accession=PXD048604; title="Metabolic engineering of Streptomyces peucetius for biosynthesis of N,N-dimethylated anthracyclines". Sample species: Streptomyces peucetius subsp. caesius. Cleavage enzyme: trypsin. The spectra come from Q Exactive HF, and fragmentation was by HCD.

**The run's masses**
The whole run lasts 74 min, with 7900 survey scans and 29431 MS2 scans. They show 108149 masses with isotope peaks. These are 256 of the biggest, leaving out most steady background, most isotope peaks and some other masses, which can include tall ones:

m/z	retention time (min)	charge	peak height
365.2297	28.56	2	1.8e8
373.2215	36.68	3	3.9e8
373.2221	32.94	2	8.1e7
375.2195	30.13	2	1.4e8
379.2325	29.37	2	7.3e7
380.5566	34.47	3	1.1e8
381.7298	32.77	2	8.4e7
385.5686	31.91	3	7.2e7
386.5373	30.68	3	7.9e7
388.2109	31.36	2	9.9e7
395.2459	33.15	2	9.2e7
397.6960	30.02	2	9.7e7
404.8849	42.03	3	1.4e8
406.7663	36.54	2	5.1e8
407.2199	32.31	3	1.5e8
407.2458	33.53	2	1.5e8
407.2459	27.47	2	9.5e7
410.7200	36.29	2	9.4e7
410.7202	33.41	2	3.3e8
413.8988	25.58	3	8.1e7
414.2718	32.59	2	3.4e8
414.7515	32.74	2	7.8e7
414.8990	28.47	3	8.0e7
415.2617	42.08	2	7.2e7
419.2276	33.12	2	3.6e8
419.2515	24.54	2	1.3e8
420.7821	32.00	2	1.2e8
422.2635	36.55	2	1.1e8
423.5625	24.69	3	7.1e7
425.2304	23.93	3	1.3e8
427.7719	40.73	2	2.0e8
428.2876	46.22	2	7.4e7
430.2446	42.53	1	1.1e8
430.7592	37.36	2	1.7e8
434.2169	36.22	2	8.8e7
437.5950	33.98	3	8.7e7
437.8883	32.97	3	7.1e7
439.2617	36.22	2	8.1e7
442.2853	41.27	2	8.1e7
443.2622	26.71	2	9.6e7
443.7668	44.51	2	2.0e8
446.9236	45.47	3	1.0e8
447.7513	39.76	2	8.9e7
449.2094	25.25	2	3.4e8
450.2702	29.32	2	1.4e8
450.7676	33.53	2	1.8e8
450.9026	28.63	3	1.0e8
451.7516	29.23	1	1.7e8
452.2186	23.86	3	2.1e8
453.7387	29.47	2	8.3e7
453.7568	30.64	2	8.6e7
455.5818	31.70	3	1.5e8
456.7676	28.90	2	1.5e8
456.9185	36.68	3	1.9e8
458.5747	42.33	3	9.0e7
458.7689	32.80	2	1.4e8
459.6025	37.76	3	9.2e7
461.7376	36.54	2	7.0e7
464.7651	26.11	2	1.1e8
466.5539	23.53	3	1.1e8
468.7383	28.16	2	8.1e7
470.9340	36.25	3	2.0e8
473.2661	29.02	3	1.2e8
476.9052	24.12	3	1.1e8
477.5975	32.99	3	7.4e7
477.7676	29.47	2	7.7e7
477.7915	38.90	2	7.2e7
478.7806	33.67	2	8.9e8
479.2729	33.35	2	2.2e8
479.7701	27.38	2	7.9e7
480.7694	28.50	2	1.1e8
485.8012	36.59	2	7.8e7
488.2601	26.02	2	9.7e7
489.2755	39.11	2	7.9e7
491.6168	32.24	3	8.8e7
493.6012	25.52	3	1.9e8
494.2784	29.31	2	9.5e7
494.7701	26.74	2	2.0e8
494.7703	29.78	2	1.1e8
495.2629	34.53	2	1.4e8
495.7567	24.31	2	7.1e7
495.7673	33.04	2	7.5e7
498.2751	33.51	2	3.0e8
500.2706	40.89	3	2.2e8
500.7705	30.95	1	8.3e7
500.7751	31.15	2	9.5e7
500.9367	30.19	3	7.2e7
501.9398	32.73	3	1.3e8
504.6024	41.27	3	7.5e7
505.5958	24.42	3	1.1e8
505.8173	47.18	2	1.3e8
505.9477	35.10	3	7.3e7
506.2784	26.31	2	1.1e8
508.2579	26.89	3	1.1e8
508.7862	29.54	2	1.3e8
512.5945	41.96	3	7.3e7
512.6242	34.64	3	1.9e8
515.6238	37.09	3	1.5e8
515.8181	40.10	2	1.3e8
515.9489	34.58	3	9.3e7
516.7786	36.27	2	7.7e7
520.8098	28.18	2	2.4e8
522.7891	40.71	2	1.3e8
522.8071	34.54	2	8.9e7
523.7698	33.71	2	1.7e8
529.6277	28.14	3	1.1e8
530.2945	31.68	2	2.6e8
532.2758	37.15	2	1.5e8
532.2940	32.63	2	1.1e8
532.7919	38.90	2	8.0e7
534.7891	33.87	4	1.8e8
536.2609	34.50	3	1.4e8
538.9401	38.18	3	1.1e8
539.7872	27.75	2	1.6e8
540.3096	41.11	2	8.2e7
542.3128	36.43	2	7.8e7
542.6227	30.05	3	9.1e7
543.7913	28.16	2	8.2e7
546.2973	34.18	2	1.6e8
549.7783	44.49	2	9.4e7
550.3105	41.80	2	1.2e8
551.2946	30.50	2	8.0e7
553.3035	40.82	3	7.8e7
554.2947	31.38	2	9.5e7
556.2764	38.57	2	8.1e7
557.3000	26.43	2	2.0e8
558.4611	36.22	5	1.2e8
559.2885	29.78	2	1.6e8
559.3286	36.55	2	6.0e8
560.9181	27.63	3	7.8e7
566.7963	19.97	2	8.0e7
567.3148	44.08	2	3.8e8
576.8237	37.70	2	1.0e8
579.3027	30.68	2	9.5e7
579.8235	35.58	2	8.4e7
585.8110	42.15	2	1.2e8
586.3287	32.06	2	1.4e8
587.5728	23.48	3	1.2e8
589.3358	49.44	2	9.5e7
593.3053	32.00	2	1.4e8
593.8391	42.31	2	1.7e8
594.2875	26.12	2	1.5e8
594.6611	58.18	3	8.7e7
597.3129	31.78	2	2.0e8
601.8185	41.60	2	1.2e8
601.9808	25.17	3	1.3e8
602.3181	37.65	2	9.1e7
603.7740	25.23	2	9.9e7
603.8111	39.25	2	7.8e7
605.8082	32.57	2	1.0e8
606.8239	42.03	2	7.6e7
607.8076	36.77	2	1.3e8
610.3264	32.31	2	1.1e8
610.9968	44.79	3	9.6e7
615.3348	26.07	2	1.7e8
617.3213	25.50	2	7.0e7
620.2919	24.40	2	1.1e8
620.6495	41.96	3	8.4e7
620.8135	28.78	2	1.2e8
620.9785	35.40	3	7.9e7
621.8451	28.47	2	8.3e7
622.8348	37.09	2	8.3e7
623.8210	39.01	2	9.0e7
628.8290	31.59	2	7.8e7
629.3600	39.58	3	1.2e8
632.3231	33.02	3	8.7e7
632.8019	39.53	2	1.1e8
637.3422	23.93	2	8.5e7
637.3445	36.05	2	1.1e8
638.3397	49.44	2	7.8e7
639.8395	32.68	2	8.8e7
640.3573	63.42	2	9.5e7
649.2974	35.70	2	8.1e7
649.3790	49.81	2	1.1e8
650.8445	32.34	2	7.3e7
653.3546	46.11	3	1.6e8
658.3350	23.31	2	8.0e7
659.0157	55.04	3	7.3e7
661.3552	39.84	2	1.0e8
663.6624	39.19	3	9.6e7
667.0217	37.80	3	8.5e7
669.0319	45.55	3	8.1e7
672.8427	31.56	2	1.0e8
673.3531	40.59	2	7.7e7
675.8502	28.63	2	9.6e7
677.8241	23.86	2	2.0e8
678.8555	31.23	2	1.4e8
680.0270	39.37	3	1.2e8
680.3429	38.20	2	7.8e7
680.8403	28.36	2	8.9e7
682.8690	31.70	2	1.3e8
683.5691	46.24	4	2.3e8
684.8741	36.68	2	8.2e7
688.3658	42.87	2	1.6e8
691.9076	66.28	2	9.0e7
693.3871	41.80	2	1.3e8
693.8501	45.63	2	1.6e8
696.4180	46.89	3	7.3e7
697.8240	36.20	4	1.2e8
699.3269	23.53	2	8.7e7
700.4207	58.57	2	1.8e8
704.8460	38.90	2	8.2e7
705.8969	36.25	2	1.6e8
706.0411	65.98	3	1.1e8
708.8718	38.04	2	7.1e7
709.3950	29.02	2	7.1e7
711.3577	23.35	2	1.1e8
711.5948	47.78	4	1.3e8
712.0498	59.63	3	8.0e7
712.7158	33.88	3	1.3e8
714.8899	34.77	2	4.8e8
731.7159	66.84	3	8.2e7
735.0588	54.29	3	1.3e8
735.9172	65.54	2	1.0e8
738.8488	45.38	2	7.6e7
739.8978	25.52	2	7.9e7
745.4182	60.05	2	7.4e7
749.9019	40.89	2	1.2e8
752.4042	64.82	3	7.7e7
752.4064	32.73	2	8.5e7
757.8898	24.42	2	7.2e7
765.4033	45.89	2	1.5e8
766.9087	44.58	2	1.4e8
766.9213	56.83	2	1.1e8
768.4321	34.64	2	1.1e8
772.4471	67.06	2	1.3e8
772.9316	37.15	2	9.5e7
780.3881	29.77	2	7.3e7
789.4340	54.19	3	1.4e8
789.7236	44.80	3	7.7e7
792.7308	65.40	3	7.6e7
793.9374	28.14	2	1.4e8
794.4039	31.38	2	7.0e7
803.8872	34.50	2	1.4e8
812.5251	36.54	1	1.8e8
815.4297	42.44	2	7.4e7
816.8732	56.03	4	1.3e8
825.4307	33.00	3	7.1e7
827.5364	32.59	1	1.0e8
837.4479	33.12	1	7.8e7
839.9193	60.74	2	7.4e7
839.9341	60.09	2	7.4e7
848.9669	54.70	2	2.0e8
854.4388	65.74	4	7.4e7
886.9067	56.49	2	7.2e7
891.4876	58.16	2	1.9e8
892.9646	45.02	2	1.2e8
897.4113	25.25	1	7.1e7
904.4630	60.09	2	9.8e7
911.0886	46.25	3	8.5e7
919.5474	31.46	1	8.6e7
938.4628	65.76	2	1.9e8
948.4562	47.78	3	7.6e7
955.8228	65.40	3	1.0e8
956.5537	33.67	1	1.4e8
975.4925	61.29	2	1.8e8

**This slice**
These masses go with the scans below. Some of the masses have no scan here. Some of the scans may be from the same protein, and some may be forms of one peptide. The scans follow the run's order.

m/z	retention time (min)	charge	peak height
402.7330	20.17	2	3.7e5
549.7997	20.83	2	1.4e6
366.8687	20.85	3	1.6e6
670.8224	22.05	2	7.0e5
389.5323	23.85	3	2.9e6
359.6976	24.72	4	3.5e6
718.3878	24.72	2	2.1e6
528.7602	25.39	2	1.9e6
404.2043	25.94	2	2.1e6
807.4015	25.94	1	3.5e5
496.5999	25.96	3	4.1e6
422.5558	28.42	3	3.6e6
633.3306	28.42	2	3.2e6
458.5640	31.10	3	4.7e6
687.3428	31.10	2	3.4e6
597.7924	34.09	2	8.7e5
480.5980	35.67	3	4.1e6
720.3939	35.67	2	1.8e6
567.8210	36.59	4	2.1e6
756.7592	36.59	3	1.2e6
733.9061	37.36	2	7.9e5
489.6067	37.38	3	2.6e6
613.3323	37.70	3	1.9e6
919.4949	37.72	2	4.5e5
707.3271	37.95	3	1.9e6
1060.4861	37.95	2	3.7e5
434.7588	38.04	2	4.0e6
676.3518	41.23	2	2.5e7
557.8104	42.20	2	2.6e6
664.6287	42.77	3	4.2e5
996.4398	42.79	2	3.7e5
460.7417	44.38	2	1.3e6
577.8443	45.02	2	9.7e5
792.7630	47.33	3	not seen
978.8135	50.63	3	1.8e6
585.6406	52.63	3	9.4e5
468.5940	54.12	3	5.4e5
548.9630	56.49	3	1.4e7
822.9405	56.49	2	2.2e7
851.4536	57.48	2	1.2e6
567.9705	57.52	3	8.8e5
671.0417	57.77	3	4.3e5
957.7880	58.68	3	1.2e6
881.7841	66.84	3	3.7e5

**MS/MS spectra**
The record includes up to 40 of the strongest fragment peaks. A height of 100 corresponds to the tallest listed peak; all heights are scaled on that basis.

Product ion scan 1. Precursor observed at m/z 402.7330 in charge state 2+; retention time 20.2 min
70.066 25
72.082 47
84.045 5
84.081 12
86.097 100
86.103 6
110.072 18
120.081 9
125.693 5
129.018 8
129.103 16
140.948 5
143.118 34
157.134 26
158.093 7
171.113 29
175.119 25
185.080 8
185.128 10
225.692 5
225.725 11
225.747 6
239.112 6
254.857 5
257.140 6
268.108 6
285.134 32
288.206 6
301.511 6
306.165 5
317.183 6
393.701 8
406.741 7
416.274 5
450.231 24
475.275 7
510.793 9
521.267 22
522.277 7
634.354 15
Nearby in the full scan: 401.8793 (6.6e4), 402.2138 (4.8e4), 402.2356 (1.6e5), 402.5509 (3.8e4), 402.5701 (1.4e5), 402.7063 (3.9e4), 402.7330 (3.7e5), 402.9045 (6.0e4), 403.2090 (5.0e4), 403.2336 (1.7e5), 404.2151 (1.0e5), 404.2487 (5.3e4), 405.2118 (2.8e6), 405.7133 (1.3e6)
Explained peaks: 175.12 is y1, 450.23 is y4, 521.27 is y5, 634.35 is y6, 171.11 is b2, 158.09 is y1-NH3, 143.12 is a2, 157.13 is AL-CO internal, 185.13 is AL internal, 72.08 is immonium V, 86.10 is immonium L/I
Sequence: VALASSTR - high

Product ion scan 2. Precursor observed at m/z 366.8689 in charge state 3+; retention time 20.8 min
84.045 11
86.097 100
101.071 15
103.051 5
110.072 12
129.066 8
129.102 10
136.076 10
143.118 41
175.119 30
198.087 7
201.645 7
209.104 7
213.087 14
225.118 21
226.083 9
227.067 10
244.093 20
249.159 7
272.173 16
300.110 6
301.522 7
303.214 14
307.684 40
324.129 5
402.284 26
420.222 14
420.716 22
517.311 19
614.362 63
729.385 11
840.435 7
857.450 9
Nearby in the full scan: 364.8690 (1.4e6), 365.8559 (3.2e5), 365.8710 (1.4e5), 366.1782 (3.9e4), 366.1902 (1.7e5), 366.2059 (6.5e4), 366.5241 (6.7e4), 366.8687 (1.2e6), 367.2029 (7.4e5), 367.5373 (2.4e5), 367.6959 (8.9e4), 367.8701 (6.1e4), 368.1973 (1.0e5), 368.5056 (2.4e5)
Explained peaks: 175.12 is y1, 303.21 is y2, 402.28 is y3, 201.65 is y3 2+, 517.31 is y4, 614.36 is y5, 307.68 is y5 2+, 729.39 is y6, 857.45 is y7, 129.07 is b2, 420.22 is y7-H2O 2+, 420.72 is y7-NH3 2+, 101.07 is a2, 213.09 is DP internal, 244.09 is QD internal, 84.05 is immonium Q-NH3, 86.10 is immonium L/I
Sequence: AGIQDPDVKR - very high

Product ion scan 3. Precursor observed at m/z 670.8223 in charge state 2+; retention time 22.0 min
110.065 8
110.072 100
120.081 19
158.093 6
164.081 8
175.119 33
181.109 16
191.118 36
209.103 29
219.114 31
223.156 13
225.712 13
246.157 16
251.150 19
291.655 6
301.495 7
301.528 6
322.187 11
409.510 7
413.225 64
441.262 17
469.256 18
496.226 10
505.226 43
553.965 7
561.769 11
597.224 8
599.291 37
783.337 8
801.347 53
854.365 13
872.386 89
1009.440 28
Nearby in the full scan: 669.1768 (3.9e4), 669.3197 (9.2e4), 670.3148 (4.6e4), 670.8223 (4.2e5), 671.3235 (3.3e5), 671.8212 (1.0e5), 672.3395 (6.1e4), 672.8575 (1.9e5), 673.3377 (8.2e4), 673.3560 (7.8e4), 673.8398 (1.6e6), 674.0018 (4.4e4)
Explained peaks: nothing assigned
Sequence: no peptide assigned

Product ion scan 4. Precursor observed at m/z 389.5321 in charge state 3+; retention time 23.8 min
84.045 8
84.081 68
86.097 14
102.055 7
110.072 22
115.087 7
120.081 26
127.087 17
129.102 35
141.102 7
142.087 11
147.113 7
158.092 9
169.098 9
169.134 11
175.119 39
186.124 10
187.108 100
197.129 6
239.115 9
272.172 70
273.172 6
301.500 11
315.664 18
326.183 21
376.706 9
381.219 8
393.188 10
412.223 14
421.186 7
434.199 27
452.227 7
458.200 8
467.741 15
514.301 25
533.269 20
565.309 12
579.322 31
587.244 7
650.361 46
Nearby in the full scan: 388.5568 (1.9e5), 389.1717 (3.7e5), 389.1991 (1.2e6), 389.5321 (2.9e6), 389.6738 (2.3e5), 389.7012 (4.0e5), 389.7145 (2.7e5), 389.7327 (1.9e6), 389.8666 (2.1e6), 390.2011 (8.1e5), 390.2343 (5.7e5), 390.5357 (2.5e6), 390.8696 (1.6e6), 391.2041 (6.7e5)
Explained peaks: 175.12 is y1, 272.17 is y2, 514.30 is y4, 326.18 is y5 2+, 376.71 is y6 2+, 412.22 is y7 2+, 158.09 is y1-NH3, 467.74 is y8-H2O 2+, 187.11 is a2, 239.12 is TH internal, 84.05 is immonium E-H2O, 86.10 is immonium L/I, 102.06 is immonium E, 110.07 is immonium H
Sequence: DVEATHIEPR - very high

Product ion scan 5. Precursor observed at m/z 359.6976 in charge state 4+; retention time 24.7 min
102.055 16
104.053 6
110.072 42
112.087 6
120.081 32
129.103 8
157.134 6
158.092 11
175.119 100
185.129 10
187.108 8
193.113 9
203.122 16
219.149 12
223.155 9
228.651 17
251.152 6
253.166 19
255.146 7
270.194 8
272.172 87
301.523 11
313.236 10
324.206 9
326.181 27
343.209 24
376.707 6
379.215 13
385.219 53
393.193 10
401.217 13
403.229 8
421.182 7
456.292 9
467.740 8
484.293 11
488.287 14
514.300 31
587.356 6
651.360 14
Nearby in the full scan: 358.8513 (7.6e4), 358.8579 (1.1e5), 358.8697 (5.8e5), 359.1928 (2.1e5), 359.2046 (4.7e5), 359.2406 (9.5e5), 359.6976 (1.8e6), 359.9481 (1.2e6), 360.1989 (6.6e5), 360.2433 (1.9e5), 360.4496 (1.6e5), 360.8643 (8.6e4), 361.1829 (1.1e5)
Against scan 4, this peptide measures about 269.19 Da heavier. Shared peaks include scan 4's y1, y2, y4, y5 2+ and y6 2+.
Explained peaks: 175.12 is y1, 272.17 is y2, 401.22 is y3, 514.30 is y4, 651.36 is y5, 326.18 is y5 2+, 376.71 is y6 2+, 270.19 is b2, 385.22 is b3, 193.11 is b3 2+, 484.29 is b4, 158.09 is y1-NH3, 255.15 is y2-NH3, 467.74 is y8-H2O 2+, 253.17 is b2-NH3, 456.29 is a4, 223.16 is HI-CO internal, 251.15 is HI internal, 102.06 is immonium E, 110.07 is immonium H, 112.09 is immonium R-NH3
Sequence: LRDVEATHIEPR - very high

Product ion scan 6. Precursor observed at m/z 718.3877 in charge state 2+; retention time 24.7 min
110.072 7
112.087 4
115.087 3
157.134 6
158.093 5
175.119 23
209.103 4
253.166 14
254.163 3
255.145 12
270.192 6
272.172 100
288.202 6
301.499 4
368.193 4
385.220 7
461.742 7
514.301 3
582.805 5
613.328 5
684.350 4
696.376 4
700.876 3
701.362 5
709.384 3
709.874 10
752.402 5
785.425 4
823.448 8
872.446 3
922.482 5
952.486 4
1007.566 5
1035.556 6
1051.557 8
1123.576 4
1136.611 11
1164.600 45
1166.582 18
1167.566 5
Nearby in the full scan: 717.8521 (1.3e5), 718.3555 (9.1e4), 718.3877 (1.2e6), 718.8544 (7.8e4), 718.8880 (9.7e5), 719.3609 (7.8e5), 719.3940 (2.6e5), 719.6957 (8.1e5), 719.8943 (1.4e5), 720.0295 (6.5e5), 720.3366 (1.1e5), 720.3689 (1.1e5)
Same neutral mass as scan 5, in a different charge state and at about the same time. The peaks in common include that scan's b2, b3, y1, y2 and y4.
Explained peaks: 175.12 is y1, 272.17 is y2, 514.30 is y4, 752.40 is y6, 823.45 is y7, 952.49 is y8, 1051.56 is y9, 1166.58 is y10, 270.19 is b2, 385.22 is b3, 613.33 is b5, 785.43 is b7, 922.48 is b8, 461.74 is b8 2+, 1035.56 is b9, 1164.60 is b10, 582.81 is b10 2+, 158.09 is y1-NH3, 254.16 is y2-H2O, 255.15 is y2-NH3, 253.17 is b2-NH3, 368.19 is b3-NH3, 1007.57 is a9, 1136.61 is a10, 709.38 is precursor-H2O 2+, 709.87 is precursor-NH3 2+, 110.07 is immonium H, 112.09 is immonium R-NH3
Sequence: LRDVEATHIEPR - very high

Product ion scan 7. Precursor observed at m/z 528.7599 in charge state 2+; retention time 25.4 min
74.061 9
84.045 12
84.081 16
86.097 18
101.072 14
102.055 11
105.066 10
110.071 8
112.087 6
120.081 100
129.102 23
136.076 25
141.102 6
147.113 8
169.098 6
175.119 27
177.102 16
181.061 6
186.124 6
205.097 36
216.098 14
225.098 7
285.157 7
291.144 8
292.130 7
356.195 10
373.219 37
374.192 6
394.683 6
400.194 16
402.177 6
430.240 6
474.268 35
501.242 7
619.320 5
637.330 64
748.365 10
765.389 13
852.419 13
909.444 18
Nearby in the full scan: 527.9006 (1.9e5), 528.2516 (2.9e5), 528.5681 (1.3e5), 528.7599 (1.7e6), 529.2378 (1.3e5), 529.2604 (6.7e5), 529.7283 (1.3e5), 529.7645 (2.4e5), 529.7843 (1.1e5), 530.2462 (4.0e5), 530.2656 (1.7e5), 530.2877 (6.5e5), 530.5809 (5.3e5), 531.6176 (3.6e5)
Explained peaks: 175.12 is y1, 373.22 is y3, 474.27 is y4, 637.33 is y5, 765.39 is y6, 852.42 is y7, 909.44 is y8, 205.10 is b2, 292.13 is b3, 356.20 is y3-NH3, 619.32 is y5-H2O, 748.37 is y6-NH3, 374.19 is y6-H2O 2+, 402.18 is b4-H2O, 177.10 is a2, 216.10 is SQ internal, 74.06 is immonium T, 84.05 is immonium Q-NH3, 101.07 is immonium Q, 112.09 is immonium R-NH3, 120.08 is immonium F, 136.08 is immonium Y
Sequence: FGSQYTPTR - very high

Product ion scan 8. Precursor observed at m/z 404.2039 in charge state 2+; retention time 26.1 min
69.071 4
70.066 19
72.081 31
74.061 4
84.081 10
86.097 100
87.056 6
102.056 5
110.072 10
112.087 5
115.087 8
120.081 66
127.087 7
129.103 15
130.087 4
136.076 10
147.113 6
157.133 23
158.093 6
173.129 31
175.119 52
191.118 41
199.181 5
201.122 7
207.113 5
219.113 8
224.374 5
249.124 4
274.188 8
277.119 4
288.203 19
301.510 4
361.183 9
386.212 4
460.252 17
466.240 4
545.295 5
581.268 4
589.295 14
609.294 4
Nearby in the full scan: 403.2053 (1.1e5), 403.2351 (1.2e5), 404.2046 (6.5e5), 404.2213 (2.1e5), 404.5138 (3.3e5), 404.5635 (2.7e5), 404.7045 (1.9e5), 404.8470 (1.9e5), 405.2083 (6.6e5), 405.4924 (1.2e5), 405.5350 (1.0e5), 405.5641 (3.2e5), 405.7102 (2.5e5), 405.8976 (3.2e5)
Explained peaks: 175.12 is y1, 361.18 is y3, 460.25 is y4, 589.30 is y5, 219.11 is b2, 158.09 is y1-NH3, 191.12 is a2, 249.12 is FE-CO internal, 277.12 is FE internal, 72.08 is immonium V, 102.06 is immonium E, 112.09 is immonium R-NH3, 120.08 is immonium F
Sequence: AFEVADR - high

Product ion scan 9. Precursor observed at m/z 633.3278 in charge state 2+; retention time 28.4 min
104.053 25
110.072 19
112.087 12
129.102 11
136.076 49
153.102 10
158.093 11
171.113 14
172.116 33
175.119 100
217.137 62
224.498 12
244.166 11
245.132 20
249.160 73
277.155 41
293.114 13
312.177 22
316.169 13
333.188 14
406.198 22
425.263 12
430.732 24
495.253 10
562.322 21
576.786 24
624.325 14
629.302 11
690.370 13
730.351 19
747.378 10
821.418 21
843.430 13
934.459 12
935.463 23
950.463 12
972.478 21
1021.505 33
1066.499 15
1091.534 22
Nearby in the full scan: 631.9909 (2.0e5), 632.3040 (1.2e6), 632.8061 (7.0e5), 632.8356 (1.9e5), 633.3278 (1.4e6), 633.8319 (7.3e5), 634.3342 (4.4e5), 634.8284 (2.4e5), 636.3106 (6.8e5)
Explained peaks: 175.12 is y1, 747.38 is y6, 430.73 is y7 2+, 495.25 is y8 2+, 576.79 is y9 2+, 277.16 is b2, 406.20 is b3, 1091.53 is b9, 158.09 is y1-NH3, 629.30 is y5-NH3, 730.35 is y6-NH3, 843.43 is y7-NH3, 972.48 is y8-NH3, 249.16 is a2, 624.33 is precursor-H2O 2+, 293.11 is YE internal, 112.09 is immonium R-NH3, 136.08 is immonium Y
Sequence: LYEITAERDR - high

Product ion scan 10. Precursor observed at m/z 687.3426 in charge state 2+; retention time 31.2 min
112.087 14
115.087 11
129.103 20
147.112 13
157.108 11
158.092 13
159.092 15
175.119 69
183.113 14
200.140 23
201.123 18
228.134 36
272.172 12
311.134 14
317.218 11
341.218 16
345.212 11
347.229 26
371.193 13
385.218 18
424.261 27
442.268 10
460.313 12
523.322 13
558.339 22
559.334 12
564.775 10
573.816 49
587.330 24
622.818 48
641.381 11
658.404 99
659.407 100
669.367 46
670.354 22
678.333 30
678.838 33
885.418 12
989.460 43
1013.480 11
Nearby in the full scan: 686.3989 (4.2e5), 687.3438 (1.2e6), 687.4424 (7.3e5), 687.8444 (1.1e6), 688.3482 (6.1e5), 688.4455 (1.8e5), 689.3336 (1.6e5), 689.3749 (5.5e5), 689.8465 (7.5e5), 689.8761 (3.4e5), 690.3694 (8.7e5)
Explained peaks: 175.12 is y1, 989.46 is y8, 622.82 is y10 2+, 385.22 is b3, 885.42 is b8, 1013.48 is b9, 157.11 is y1-H2O, 158.09 is y1-NH3, 564.78 is y9-NH3 2+, 201.12 is a2, 678.33 is precursor-H2O 2+, 112.09 is immonium R-NH3, 159.09 is immonium W, 678.84 is precursor-H2O 2+ M+1
Sequence: EVRPSNAMQWR - very high

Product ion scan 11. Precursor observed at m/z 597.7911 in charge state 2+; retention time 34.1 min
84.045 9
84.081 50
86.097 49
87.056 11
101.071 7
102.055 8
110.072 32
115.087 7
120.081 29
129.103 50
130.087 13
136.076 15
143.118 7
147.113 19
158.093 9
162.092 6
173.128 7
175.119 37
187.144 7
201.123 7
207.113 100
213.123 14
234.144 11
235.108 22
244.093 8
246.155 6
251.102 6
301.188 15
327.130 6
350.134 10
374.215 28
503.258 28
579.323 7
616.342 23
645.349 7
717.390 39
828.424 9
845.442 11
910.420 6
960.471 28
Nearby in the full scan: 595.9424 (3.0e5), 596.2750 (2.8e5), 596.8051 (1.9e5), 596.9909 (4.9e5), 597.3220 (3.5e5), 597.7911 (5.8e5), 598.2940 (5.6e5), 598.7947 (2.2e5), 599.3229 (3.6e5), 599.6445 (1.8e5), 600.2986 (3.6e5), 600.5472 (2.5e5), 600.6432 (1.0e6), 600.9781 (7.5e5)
Explained peaks: 175.12 is y1, 246.16 is y2, 374.22 is y4, 503.26 is y5, 616.34 is y6, 717.39 is y7, 845.44 is y8, 960.47 is y9, 235.11 is b2, 350.13 is b3, 158.09 is y1-NH3, 828.42 is y8-NH3, 207.11 is a2, 244.09 is DQ internal, 84.05 is immonium E-H2O, 86.10 is immonium L/I, 101.07 is immonium Q, 102.06 is immonium E, 120.08 is immonium F
Sequence: SFDQTLEGAAR - very high

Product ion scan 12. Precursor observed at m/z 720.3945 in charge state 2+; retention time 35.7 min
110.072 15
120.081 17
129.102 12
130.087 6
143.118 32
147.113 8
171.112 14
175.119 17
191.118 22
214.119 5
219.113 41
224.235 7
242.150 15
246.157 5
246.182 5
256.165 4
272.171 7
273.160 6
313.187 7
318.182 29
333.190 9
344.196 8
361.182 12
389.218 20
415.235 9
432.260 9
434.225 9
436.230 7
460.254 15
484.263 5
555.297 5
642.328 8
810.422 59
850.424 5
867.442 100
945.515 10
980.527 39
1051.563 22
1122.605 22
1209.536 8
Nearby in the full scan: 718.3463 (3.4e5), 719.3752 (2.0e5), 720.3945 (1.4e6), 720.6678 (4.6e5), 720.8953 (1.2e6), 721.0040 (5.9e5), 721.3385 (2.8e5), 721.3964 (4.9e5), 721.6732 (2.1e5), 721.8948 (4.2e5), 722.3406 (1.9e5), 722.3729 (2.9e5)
Explained peaks: 175.12 is y1, 246.16 is y2, 484.26 is y4, 555.30 is y5, 642.33 is y6, 810.42 is y8, 867.44 is y9, 434.23 is y9 2+, 980.53 is y10, 1051.56 is y11, 1122.61 is y12, 219.11 is b2, 318.18 is b3, 389.22 is b4, 460.25 is b5, 850.42 is y9-NH3, 191.12 is a2, 432.26 is a5, 143.12 is VA-CO internal, 171.11 is VA internal, 242.15 is VAA internal, 256.17 is AAL internal, 313.19 is AALG internal, 110.07 is immonium H, 120.08 is immonium F
Sequence: AFVAALGPASAHTAR - very high

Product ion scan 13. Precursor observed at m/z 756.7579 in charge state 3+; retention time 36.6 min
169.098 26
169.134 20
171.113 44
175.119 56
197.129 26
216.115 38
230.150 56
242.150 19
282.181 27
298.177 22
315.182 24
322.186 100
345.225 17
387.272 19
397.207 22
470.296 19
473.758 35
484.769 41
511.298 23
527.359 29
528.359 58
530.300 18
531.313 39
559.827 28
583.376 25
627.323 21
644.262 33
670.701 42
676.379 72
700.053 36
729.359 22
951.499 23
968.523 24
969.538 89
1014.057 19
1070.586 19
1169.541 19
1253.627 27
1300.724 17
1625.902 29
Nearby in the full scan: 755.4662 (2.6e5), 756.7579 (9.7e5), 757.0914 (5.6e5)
Explained peaks: 175.12 is y1, 322.19 is y6 2+, 968.52 is y9, 484.77 is y9 2+, 1014.06 is y19 2+, 676.38 is y19 3+, 700.05 is y20 3+, 171.11 is b2, 242.15 is b3, 1300.72 is b13, 1625.90 is b16, 951.50 is y9-NH3, 282.18 is ALP internal, 397.21 is EPVA internal
Sequence: VAAPPAQREPVALPIDSGRPAR - low

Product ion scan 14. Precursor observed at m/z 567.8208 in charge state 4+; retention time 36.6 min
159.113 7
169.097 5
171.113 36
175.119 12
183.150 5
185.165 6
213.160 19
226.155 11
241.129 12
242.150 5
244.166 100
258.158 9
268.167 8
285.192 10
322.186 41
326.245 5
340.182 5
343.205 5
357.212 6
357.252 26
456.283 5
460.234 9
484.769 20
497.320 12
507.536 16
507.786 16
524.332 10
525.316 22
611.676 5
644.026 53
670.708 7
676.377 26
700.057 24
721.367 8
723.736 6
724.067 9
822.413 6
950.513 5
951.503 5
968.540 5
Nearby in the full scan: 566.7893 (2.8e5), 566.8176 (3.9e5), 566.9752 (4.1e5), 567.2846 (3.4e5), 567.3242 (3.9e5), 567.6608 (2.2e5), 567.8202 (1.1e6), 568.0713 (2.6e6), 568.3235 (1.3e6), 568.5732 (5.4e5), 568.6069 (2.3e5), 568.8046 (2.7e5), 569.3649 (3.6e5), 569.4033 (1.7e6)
Explained peaks: 175.12 is y1, 343.21 is y3, 322.19 is y6 2+, 484.77 is y9 2+, 611.68 is y17 3+, 644.03 is y18 3+, 676.38 is y19 3+, 507.54 is y19 4+, 700.06 is y20 3+, 723.74 is y21 3+, 171.11 is b2, 242.15 is b3, 950.51 is y9-H2O, 951.50 is y9-NH3, 169.10 is AP internal, 268.17 is PVA internal, 507.79 is y19 4+ M+1, 724.07 is y21 3+ M+1
Sequence: VAAPPAQREPVALPIDSGRPAR - high

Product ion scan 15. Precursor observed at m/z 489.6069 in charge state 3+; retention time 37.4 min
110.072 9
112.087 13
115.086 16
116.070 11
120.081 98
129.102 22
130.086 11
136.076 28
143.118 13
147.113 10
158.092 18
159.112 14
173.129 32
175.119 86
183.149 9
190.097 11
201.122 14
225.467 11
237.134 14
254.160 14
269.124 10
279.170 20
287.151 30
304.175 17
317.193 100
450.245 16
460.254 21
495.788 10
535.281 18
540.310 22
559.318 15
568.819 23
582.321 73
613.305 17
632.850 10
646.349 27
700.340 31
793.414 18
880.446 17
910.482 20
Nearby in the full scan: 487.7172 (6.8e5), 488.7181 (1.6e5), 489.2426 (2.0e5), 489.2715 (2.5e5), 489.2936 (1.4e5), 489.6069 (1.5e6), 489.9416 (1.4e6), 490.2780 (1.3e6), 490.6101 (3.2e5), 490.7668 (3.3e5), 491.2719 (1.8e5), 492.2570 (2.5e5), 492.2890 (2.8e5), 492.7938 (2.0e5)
Explained peaks: 175.12 is y1, 450.25 is y3, 613.31 is y4, 700.34 is y5, 910.48 is y7, 582.32 is y9 2+, 304.18 is b2, 201.12 is b3 2+, 279.17 is b4 2+, 158.09 is y1-NH3, 287.15 is b2-NH3, 540.31 is b4-NH3, 254.16 is RP internal, 112.09 is immonium R-NH3, 120.08 is immonium F, 136.08 is immonium Y
Sequence: FRPRPLSYFQR - very high

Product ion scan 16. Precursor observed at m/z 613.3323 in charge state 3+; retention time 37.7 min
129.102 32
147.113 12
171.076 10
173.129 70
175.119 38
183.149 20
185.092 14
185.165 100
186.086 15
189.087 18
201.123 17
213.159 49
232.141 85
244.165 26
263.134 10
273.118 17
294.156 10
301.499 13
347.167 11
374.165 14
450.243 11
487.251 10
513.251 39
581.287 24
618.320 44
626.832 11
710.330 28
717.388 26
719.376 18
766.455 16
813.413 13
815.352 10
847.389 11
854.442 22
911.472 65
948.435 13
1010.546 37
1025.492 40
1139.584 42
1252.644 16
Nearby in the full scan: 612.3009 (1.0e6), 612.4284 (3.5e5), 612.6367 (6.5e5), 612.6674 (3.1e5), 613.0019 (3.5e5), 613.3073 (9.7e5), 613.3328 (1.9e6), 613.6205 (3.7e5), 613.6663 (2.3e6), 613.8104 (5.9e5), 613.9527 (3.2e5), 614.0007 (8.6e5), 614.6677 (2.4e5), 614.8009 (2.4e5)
Explained peaks: 175.12 is y1, 232.14 is y2, 347.17 is y3, 618.32 is y6, 717.39 is y7, 854.44 is y8, 911.47 is y9, 1010.55 is y10, 1139.58 is y11, 626.83 is y12 2+, 719.38 is y14 2+, 813.41 is y16 2+, 213.16 is b2, 185.17 is a2, 171.08 is TS-H2O internal, 173.13 is VT-CO internal, 186.09 is GQ internal, 189.09 is TS internal, 201.12 is VT internal, 273.12 is SGQ internal, 294.16 is VGH internal, 374.17 is TSGQ internal
Sequence: VLTSGQIEVGHVTAVDGR - very high

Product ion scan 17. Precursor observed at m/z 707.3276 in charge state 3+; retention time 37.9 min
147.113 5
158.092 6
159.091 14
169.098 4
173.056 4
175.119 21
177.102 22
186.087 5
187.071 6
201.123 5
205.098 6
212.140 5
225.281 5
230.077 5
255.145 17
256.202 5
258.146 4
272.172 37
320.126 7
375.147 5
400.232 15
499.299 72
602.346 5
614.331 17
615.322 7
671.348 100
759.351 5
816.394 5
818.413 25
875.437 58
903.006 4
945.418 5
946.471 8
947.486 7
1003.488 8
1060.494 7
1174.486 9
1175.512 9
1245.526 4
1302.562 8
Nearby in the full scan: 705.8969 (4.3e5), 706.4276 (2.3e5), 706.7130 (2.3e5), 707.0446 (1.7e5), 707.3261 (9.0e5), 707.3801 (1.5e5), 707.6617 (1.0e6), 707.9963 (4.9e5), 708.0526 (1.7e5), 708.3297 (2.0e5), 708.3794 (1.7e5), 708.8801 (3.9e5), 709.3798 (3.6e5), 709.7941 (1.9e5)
Explained peaks: 175.12 is y1, 272.17 is y2, 400.23 is y3, 499.30 is y4, 614.33 is y5, 671.35 is y6, 818.41 is y7, 875.44 is y8, 946.47 is y9, 1003.49 is y10, 759.35 is b6, 816.39 is b7, 945.42 is b8, 1174.49 is b11, 1245.53 is b12, 1302.56 is b13, 158.09 is y1-NH3, 255.15 is y2-NH3, 173.06 is DG internal, 177.10 is GF-CO internal, 186.09 is QG internal, 187.07 is GE internal, 205.10 is GF internal, 230.08 is DGG internal, 320.13 is FGD internal, 375.15 is MGW internal, 159.09 is immonium W
Sequence: KMGWQQGEDGGAGFGDVQPR - very high

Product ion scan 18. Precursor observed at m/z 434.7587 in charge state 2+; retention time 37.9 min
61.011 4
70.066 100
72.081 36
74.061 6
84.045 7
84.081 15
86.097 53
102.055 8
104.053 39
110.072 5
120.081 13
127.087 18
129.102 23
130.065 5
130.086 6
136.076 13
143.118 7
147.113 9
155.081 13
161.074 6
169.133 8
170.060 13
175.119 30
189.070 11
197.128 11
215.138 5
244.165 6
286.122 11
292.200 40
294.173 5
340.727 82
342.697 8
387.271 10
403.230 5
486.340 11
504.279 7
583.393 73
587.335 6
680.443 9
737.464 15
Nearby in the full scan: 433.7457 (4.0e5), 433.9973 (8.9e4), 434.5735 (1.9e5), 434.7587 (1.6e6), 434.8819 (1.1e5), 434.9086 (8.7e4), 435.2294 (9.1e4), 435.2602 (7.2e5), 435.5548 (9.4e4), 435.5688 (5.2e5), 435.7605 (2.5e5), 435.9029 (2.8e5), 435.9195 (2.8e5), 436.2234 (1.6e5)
Explained peaks: 175.12 is y1, 387.27 is y3, 486.34 is y4, 583.39 is y5, 292.20 is y5 2+, 680.44 is y6, 340.73 is y6 2+, 737.46 is y7, 189.07 is b2, 286.12 is b3, 161.07 is a2, 127.09 is GP-CO internal, 155.08 is GP internal, 169.13 is PV-CO internal, 197.13 is PV internal, 70.07 is immonium P, 72.08 is immonium V, 86.10 is immonium L/I, 104.05 is immonium M
Sequence: MGPPVVIR - very high

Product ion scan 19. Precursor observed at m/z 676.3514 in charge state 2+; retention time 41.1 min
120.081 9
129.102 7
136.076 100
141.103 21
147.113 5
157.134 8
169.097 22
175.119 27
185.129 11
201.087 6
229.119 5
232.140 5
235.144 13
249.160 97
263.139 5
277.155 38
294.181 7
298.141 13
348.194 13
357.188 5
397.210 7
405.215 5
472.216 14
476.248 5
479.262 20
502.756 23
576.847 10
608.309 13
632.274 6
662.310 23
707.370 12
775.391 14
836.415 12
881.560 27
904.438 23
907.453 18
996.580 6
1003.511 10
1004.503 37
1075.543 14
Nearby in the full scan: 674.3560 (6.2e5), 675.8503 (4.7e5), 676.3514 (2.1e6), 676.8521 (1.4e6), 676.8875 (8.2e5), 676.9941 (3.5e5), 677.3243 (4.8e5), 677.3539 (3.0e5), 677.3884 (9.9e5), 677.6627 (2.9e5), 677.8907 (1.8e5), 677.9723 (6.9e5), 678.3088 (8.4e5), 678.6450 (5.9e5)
Explained peaks: 147.11 is y1, 294.18 is y2, 479.26 is y4, 608.31 is y5, 707.37 is y6, 836.42 is y7, 907.45 is y8, 1004.50 is y9, 502.76 is y9 2+, 1075.54 is y10, 277.16 is b2, 348.19 is b3, 129.10 is y1-H2O, 405.22 is y3-NH3, 249.16 is a2, 141.10 is AP-CO internal, 157.13 is IA-CO internal, 169.10 is AP internal, 185.13 is IA internal, 201.09 is AE internal, 229.12 is EV internal, 298.14 is PAE internal, 397.21 is PAEV internal, 120.08 is immonium F, 136.08 is immonium Y
Sequence: YIAPAEVEGQFK - very high

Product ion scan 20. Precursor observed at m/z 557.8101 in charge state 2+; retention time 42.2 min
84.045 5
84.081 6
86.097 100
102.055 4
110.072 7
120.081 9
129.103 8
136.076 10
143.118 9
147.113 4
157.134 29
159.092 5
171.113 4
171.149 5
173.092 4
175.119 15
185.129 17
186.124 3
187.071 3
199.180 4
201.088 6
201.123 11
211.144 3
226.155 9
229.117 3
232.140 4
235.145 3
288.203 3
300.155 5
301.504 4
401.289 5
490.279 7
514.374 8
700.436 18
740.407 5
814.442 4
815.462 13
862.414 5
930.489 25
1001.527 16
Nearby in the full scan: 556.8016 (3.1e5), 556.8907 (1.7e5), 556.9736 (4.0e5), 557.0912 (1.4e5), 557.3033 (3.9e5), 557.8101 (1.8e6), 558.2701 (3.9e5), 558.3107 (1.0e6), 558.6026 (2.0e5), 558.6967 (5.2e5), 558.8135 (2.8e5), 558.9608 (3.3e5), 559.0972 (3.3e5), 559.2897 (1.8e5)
Explained peaks: 175.12 is y1, 288.20 is y2, 401.29 is y3, 514.37 is y4, 700.44 is y6, 815.46 is y7, 930.49 is y8, 1001.53 is y9, 185.13 is b2, 300.16 is b3, 157.13 is a2, 187.07 is AD internal, 84.05 is immonium E-H2O, 86.10 is immonium L/I, 102.06 is immonium E
Sequence: IADDGEILLR - very high

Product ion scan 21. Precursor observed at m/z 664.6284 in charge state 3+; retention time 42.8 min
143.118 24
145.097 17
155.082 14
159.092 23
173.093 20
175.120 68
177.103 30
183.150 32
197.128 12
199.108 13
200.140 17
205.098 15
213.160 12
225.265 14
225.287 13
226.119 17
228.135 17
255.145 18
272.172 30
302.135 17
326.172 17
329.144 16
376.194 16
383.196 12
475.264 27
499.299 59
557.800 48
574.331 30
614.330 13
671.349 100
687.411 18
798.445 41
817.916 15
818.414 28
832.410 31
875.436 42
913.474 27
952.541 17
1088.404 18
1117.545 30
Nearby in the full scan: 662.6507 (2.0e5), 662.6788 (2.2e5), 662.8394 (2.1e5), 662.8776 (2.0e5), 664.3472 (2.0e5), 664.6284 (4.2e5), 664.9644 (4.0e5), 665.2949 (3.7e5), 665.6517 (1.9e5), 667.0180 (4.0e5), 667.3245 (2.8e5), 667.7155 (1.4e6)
Against scan 17, this peptide measures about 128.10 Da lighter. Recurring here: scan 17's y1, y2, y4, y5, y6, y7 and y8.
Explained peaks: 175.12 is y1, 272.17 is y2, 499.30 is y4, 614.33 is y5, 671.35 is y6, 818.41 is y7, 875.44 is y8, 255.15 is y2-NH3, 159.09 is immonium W
Sequence: MGWQQGEDGGAGFGDVQPR - high

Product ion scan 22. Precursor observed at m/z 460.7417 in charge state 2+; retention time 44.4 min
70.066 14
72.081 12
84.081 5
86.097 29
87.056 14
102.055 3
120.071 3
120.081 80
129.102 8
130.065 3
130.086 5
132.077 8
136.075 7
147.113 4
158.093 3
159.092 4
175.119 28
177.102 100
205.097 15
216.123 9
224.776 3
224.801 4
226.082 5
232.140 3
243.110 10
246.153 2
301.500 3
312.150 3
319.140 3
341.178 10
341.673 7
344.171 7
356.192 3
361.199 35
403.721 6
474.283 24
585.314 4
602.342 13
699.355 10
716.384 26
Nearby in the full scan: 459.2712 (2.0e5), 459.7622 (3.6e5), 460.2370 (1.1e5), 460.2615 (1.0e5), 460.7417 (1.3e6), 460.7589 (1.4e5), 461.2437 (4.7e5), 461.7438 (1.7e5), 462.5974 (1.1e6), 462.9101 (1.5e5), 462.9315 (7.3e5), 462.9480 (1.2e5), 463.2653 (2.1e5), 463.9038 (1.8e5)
Explained peaks: 175.12 is y1, 361.20 is y2, 474.28 is y3, 602.34 is y4, 716.38 is y5, 205.10 is b2, 319.14 is b3, 158.09 is y1-NH3, 344.17 is y2-NH3, 585.31 is y4-NH3, 699.36 is y5-NH3, 177.10 is a2, 243.11 is NQ internal, 356.19 is NQL internal, 86.10 is immonium L/I, 87.06 is immonium N, 120.08 is immonium F, 159.09 is immonium W
Sequence: GFNQLWR - very high

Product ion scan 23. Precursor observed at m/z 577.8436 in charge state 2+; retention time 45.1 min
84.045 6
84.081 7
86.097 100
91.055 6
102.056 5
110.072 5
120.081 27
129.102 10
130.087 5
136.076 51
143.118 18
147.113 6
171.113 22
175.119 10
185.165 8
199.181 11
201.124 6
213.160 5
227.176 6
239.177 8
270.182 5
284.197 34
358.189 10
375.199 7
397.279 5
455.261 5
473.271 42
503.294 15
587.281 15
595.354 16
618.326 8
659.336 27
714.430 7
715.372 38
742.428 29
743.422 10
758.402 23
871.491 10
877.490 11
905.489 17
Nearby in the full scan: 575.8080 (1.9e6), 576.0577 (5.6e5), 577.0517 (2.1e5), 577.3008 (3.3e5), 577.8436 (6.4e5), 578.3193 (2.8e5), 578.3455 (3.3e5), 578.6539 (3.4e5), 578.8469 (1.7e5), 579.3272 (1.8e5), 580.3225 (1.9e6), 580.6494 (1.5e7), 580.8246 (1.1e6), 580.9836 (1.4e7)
Explained peaks: 147.11 is y1, 473.27 is y5, 659.34 is y7, 758.40 is y8, 871.49 is y9, 171.11 is b2, 284.20 is b3, 397.28 is b4, 129.10 is y1-H2O, 130.09 is y1-NH3, 201.12 is y2-NH3, 455.26 is y5-H2O, 143.12 is a2, 185.17 is LV-CO internal, 199.18 is LL-CO internal, 213.16 is LV internal, 227.18 is LL internal, 270.18 is LVG internal, 84.05 is immonium E-H2O, 84.08 is immonium K-NH3, 86.10 is immonium L/I, 102.06 is immonium E
Sequence: GLLLVGEPGTAK - very high
Apparently also in the isolation window: RLEPVFYIPDAERK (3+), giving 503.29 is y4, 595.35 is b5, 715.37 is y6, 742.43 is b6, 905.49 is b7

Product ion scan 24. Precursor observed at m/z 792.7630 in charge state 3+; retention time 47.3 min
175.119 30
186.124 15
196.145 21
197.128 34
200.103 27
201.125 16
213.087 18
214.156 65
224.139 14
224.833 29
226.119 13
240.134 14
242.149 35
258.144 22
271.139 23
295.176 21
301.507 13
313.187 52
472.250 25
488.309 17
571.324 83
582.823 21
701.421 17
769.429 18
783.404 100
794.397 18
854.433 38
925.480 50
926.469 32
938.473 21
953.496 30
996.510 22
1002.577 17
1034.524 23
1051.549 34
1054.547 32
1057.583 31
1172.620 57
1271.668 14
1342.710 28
Explained peaks: nothing assigned
Sequence: no reliable match

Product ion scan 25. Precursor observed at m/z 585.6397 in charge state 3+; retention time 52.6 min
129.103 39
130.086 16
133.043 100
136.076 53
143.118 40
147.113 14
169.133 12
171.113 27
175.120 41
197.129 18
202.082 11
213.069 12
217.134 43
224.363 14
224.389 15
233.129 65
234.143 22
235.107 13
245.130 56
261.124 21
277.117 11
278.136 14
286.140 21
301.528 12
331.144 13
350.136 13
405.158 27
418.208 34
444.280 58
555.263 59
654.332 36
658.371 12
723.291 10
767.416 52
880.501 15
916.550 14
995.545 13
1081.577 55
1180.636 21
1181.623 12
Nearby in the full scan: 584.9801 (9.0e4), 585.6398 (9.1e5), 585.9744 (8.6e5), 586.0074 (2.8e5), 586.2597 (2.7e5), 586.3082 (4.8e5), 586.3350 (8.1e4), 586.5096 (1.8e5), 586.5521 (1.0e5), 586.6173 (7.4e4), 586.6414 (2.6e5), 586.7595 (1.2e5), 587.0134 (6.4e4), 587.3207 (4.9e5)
Explained peaks: 175.12 is y1, 418.21 is y4, 555.26 is y5, 278.14 is y5 2+, 654.33 is y6, 767.42 is y7, 880.50 is y8, 1081.58 is y10, 1180.64 is y11, 171.11 is b2, 331.14 is b3, 143.12 is a2, 405.16 is C(+57.02)PF internal, 133.04 is immonium C(cam)
Sequence: AVC(+57.02)PFVSNILVHGADR - very high

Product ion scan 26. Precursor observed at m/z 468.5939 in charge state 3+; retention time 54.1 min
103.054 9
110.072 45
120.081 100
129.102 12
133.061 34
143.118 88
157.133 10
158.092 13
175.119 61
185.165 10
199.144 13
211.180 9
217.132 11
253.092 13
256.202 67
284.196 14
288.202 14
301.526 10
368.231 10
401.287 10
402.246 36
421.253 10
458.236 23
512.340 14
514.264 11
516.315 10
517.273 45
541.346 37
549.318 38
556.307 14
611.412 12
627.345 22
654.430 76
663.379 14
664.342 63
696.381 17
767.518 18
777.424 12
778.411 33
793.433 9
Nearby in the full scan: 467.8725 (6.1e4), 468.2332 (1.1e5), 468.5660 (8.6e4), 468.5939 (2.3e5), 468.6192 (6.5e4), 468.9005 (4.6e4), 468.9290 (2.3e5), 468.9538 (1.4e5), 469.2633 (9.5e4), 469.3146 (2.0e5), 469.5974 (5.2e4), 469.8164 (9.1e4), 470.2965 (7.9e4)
Explained peaks: 175.12 is y1, 402.25 is y3, 517.27 is y4, 664.34 is y5, 777.42 is y6, 556.31 is b6, 627.35 is b7, 158.09 is y1-NH3, 120.08 is immonium F
Sequence: DKGAIAALFDQVR - very high

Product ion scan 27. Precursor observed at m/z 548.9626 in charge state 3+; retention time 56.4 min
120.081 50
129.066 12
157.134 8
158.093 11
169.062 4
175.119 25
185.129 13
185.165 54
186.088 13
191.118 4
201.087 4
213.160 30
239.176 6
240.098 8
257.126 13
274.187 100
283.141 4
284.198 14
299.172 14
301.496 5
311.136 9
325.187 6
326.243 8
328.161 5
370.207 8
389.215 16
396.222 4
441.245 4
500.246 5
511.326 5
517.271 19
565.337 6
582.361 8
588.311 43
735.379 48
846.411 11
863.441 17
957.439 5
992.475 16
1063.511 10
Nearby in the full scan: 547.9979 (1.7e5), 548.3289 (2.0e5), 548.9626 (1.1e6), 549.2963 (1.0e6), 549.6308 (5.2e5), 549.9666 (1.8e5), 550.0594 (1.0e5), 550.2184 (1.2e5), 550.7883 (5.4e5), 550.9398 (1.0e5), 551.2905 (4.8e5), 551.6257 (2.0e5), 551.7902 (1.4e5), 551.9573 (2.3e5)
Explained peaks: 175.12 is y1, 274.19 is y2, 389.22 is y3, 517.27 is y4, 588.31 is y5, 735.38 is y6, 863.44 is y7, 992.48 is y8, 1063.51 is y9, 213.16 is b2, 326.24 is b3, 511.33 is b5, 582.36 is b6, 158.09 is y1-NH3, 500.25 is y4-NH3, 846.41 is y7-NH3, 565.34 is b6-NH3, 185.17 is a2, 157.13 is LA-CO internal, 185.13 is LA internal, 186.09 is AN internal, 201.09 is AE internal, 257.13 is ANA internal, 284.20 is VLA internal, 299.17 is LAN internal, 328.16 is ANAA internal, 370.21 is LANA internal, 120.08 is immonium F
Sequence: IVLANAAEQFAQDVR - very high

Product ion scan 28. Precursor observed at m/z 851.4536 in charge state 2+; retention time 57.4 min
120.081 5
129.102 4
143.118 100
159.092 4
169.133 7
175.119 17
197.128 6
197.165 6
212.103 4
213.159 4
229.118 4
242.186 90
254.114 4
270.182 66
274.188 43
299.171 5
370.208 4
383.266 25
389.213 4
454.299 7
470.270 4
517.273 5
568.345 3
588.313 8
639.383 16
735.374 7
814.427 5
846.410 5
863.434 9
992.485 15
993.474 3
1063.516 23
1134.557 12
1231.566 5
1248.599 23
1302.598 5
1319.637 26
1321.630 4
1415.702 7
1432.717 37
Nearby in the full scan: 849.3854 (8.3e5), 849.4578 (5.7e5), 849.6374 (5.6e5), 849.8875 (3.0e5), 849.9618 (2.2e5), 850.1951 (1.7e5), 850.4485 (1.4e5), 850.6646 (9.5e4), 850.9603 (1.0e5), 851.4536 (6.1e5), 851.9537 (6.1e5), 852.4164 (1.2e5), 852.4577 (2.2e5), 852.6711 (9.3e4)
Relative to scan 27, this peptide measures about 57.03 Da heavier. Recurring here: that scan's y2, y3, y4, y5, y6, y7, y8 and y9. Moved by the same mass: that scan's b2 to 270.18, b3 to 383.27, b5 to 568.35, b6 to 639.38.
Explained peaks: 175.12 is y1, 274.19 is y2, 389.21 is y3, 517.27 is y4, 588.31 is y5, 735.37 is y6, 863.43 is y7, 992.49 is y8, 1063.52 is y9, 1134.56 is y10, 1248.60 is y11, 1319.64 is y12, 1432.72 is y13, 270.18 is b2, 383.27 is b3, 454.30 is b4, 568.35 is b5, 639.38 is b6, 846.41 is y7-NH3, 1231.57 is y11-NH3, 1302.60 is y12-NH3, 1415.70 is y13-NH3, 143.12 is a1, 242.19 is a2, 213.16 is VL internal, 299.17 is LAN internal, 370.21 is LANA internal, 120.08 is immonium F
Sequence: (+57.02)-IVLANAAEQFAQDVR - moderate

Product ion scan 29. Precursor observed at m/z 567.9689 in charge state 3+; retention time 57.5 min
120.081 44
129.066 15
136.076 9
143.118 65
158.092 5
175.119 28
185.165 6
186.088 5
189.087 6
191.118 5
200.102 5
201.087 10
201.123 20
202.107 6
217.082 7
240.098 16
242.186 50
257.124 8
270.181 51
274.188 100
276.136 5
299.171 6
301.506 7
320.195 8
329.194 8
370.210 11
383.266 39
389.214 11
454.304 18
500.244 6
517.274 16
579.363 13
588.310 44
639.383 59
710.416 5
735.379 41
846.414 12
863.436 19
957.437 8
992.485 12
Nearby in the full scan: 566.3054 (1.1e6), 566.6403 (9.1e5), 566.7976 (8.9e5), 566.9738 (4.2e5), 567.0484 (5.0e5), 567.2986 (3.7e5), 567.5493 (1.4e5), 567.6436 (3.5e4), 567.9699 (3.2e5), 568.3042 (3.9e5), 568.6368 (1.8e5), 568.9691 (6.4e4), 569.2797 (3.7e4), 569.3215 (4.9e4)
Against scan 27, this peptide measures about 57.02 Da heavier. Recurring here: scan 27's y1, y2, y3, y4, y5, y6, y7 and y8. Shifted by that mass: scan 27's b2 to 270.18, b3 to 383.27, b6 to 639.38.
Explained peaks: 175.12 is y1, 274.19 is y2, 389.21 is y3, 517.27 is y4, 588.31 is y5, 735.38 is y6, 863.44 is y7, 992.49 is y8, 270.18 is b2, 383.27 is b3, 454.30 is b4, 639.38 is b6, 710.42 is b7, 158.09 is y1-NH3, 500.24 is y4-NH3, 846.41 is y7-NH3, 143.12 is a1, 242.19 is a2, 186.09 is AN internal, 200.10 is AQ internal, 201.09 is AE internal, 257.12 is ANA internal, 276.14 is QF internal, 299.17 is LAN internal, 370.21 is LANA internal, 120.08 is immonium F
Sequence: (+57.02)-IVLANAAEQFAQDVR - moderate

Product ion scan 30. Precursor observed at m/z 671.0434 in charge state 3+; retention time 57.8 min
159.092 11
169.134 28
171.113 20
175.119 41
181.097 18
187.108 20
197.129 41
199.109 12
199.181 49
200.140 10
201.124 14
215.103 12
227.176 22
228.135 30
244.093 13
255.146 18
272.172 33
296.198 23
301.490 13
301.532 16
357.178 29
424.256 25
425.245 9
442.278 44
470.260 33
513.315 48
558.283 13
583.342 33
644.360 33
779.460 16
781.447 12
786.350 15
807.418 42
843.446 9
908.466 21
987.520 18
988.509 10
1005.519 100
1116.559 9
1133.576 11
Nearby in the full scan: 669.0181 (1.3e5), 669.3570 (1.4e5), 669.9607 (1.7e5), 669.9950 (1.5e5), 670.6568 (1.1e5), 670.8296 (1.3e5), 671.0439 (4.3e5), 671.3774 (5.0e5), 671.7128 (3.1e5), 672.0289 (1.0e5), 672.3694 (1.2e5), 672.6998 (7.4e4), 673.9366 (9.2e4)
Explained peaks: 175.12 is y1, 272.17 is y2, 442.28 is y4, 513.32 is y5, 644.36 is y6, 807.42 is y7, 908.47 is y8, 1005.52 is y9, 1133.58 is y10, 227.18 is b2, 470.26 is b4, 583.34 is b5, 779.46 is b7, 255.15 is y2-NH3, 1116.56 is y10-NH3, 558.28 is y10-H2O 2+, 199.18 is a2, 169.13 is PV-CO internal, 171.11 is AV internal, 181.10 is PT-H2O internal, 197.13 is PV internal, 199.11 is PT internal, 200.14 is NL-CO internal, 228.14 is NL internal, 244.09 is EN internal, 296.20 is PVV internal, 357.18 is IEN internal, 424.26 is NLPV internal
Sequence: IIENLPVVQPTYMAAVPR - very high

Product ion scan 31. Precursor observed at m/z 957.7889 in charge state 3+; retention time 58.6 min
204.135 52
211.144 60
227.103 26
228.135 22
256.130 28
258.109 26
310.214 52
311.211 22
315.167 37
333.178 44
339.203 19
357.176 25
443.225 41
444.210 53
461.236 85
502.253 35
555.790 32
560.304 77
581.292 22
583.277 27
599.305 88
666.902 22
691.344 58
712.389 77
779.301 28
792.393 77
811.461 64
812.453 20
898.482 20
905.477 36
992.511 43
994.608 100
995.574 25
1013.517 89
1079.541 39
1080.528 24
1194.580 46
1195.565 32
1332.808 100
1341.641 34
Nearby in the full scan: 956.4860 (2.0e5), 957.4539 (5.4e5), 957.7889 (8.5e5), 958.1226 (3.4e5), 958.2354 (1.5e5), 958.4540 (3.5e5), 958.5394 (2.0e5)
Explained peaks: nothing assigned
Sequence: unidentified

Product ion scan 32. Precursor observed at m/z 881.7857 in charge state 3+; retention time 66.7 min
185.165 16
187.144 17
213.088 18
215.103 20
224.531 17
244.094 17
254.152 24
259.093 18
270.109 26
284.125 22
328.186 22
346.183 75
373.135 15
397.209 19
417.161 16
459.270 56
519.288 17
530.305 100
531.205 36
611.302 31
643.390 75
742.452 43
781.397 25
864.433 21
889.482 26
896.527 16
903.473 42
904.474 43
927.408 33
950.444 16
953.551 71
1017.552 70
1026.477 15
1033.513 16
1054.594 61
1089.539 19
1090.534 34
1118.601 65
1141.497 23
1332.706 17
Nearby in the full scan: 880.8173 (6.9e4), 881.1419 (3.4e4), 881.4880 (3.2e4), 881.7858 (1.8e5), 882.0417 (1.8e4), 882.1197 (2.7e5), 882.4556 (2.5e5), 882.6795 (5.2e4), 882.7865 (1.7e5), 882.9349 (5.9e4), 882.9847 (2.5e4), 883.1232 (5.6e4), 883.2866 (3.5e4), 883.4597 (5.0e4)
Explained peaks: 346.18 is y3, 459.27 is y4, 530.31 is y5, 643.39 is y6, 742.45 is y7, 889.48 is y8, 1017.55 is y10, 1118.60 is y11, 417.16 is b4, 531.21 is b5, 927.41 is b9, 1026.48 is b10, 1141.50 is b11, 896.53 is y9-CH4SO, 953.55 is y10-CH4SO, 270.11 is b3-H2O, 213.09 is PD internal, 215.10 is VD internal, 244.09 is EN internal, 259.09 is EE internal, 284.13 is PDA internal, 328.19 is IVD internal, 373.14 is EEN internal, 397.21 is PDAI internal, 611.30 is PDAIVD internal
Sequence: ASEENPDAIVDVATLTGAM(+15.99)VLALGNR - very high

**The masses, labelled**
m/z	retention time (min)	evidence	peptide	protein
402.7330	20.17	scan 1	VALASSTR	AMP-dependent synthetase/ligase (A0ABY6I892)
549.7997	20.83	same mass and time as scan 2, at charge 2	AGIQDPDVKR	Aminoacyltransferase (A0ABY6I980)
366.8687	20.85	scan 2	AGIQDPDVKR	Aminoacyltransferase (A0ABY6I980)
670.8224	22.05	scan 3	not assigned	-
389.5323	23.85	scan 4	DVEATHIEPR	Aminoacyltransferase (A0ABY6I980)
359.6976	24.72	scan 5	LRDVEATHIEPR	Aminoacyltransferase (A0ABY6I980)
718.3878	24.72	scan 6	LRDVEATHIEPR	Aminoacyltransferase (A0ABY6I980)
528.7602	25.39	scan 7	FGSQYTPTR	L,D-transpeptidase family protein (A0ABY6IAG3)
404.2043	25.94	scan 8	AFEVADR	Aminoacyltransferase (A0ABY6I980)
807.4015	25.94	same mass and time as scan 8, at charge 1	AFEVADR	Aminoacyltransferase (A0ABY6I980)
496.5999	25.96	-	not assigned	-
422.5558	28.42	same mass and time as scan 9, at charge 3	LYEITAERDR	Aminoacyltransferase (A0ABY6I980)
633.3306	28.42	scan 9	LYEITAERDR	Aminoacyltransferase (A0ABY6I980)
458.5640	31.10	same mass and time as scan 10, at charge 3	EVRPSNAMQWR	Aminoacyltransferase (A0ABY6I980)
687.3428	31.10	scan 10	EVRPSNAMQWR	Aminoacyltransferase (A0ABY6I980)
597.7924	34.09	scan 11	SFDQTLEGAAR	-
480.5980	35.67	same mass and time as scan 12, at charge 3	AFVAALGPASAHTAR	-
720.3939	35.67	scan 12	AFVAALGPASAHTAR	-
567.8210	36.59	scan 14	VAAPPAQREPVALPIDSGRPAR	-
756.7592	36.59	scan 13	VAAPPAQREPVALPIDSGRPAR (uncertain)	-
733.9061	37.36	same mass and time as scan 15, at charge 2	FRPRPLSYFQR	Aminoacyltransferase (A0ABY6I980)
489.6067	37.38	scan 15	FRPRPLSYFQR	Aminoacyltransferase (A0ABY6I980)
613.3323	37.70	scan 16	VLTSGQIEVGHVTAVDGR	AMP-dependent synthetase/ligase (A0ABY6I892)
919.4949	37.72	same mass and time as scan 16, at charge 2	VLTSGQIEVGHVTAVDGR	AMP-dependent synthetase/ligase (A0ABY6I892)
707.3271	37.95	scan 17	KMGWQQGEDGGAGFGDVQPR	Aminoacyltransferase (A0ABY6I980)
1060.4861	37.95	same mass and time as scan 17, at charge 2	KMGWQQGEDGGAGFGDVQPR	Aminoacyltransferase (A0ABY6I980)
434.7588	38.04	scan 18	MGPPVVIR	Aminoacyltransferase (A0ABY6I980)
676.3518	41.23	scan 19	YIAPAEVEGQFK	AMP-dependent synthetase/ligase (A0ABY6I892)
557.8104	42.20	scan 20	IADDGEILLR	AMP-dependent synthetase/ligase (A0ABY6I892)
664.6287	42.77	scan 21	MGWQQGEDGGAGFGDVQPR	Aminoacyltransferase (A0ABY6I980)
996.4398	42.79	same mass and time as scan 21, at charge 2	MGWQQGEDGGAGFGDVQPR	Aminoacyltransferase (A0ABY6I980)
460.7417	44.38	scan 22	GFNQLWR	Aminoacyltransferase (A0ABY6I980)
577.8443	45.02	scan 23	GLLLVGEPGTAK	-
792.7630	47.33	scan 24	not assigned	-
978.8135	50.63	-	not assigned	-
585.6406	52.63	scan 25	AVC(+57.02)PFVSNILVHGADR	AMP-dependent synthetase/ligase (A0ABY6I892)
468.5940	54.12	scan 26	DKGAIAALFDQVR	L,D-transpeptidase family protein (A0ABY6IAG3)
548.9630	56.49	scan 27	IVLANAAEQFAQDVR	-
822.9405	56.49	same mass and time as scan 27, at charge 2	IVLANAAEQFAQDVR	-
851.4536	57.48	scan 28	(+57.02)-IVLANAAEQFAQDVR (uncertain)	-
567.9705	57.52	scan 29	(+57.02)-IVLANAAEQFAQDVR (uncertain)	-
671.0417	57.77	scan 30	IIENLPVVQPTYMAAVPR	AMP-dependent synthetase/ligase (A0ABY6I892)
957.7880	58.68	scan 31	not assigned	-
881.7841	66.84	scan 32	ASEENPDAIVDVATLTGAM(+15.99)VLALGNR	-

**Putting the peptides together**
- Scans 1, 16, 19, 20, 25 and 30: 6 peptides of AMP-dependent synthetase/ligase (OGH68_11605, A0ABY6I892). These scans cover residues 77-84, 256-273, 277-294, 433-442 and 498-525 of its 629 residues.
- Scans 2, 4, 5, 6, 8, 9, 10, 15, 17, 18, 21 and 22: 11 peptides of Aminoacyltransferase (OGH68_18515, A0ABY6I980). These scans cover residues 107-114, 123-151, 154-173, 191-197, 224-244 and 294-304 of its 372 residues.
- Scans 7 and 26: 2 peptides of L,D-transpeptidase family protein (OGH68_22745, A0ABY6IAG3). These scans cover residues 201-209 and 266-278 of its 287 residues.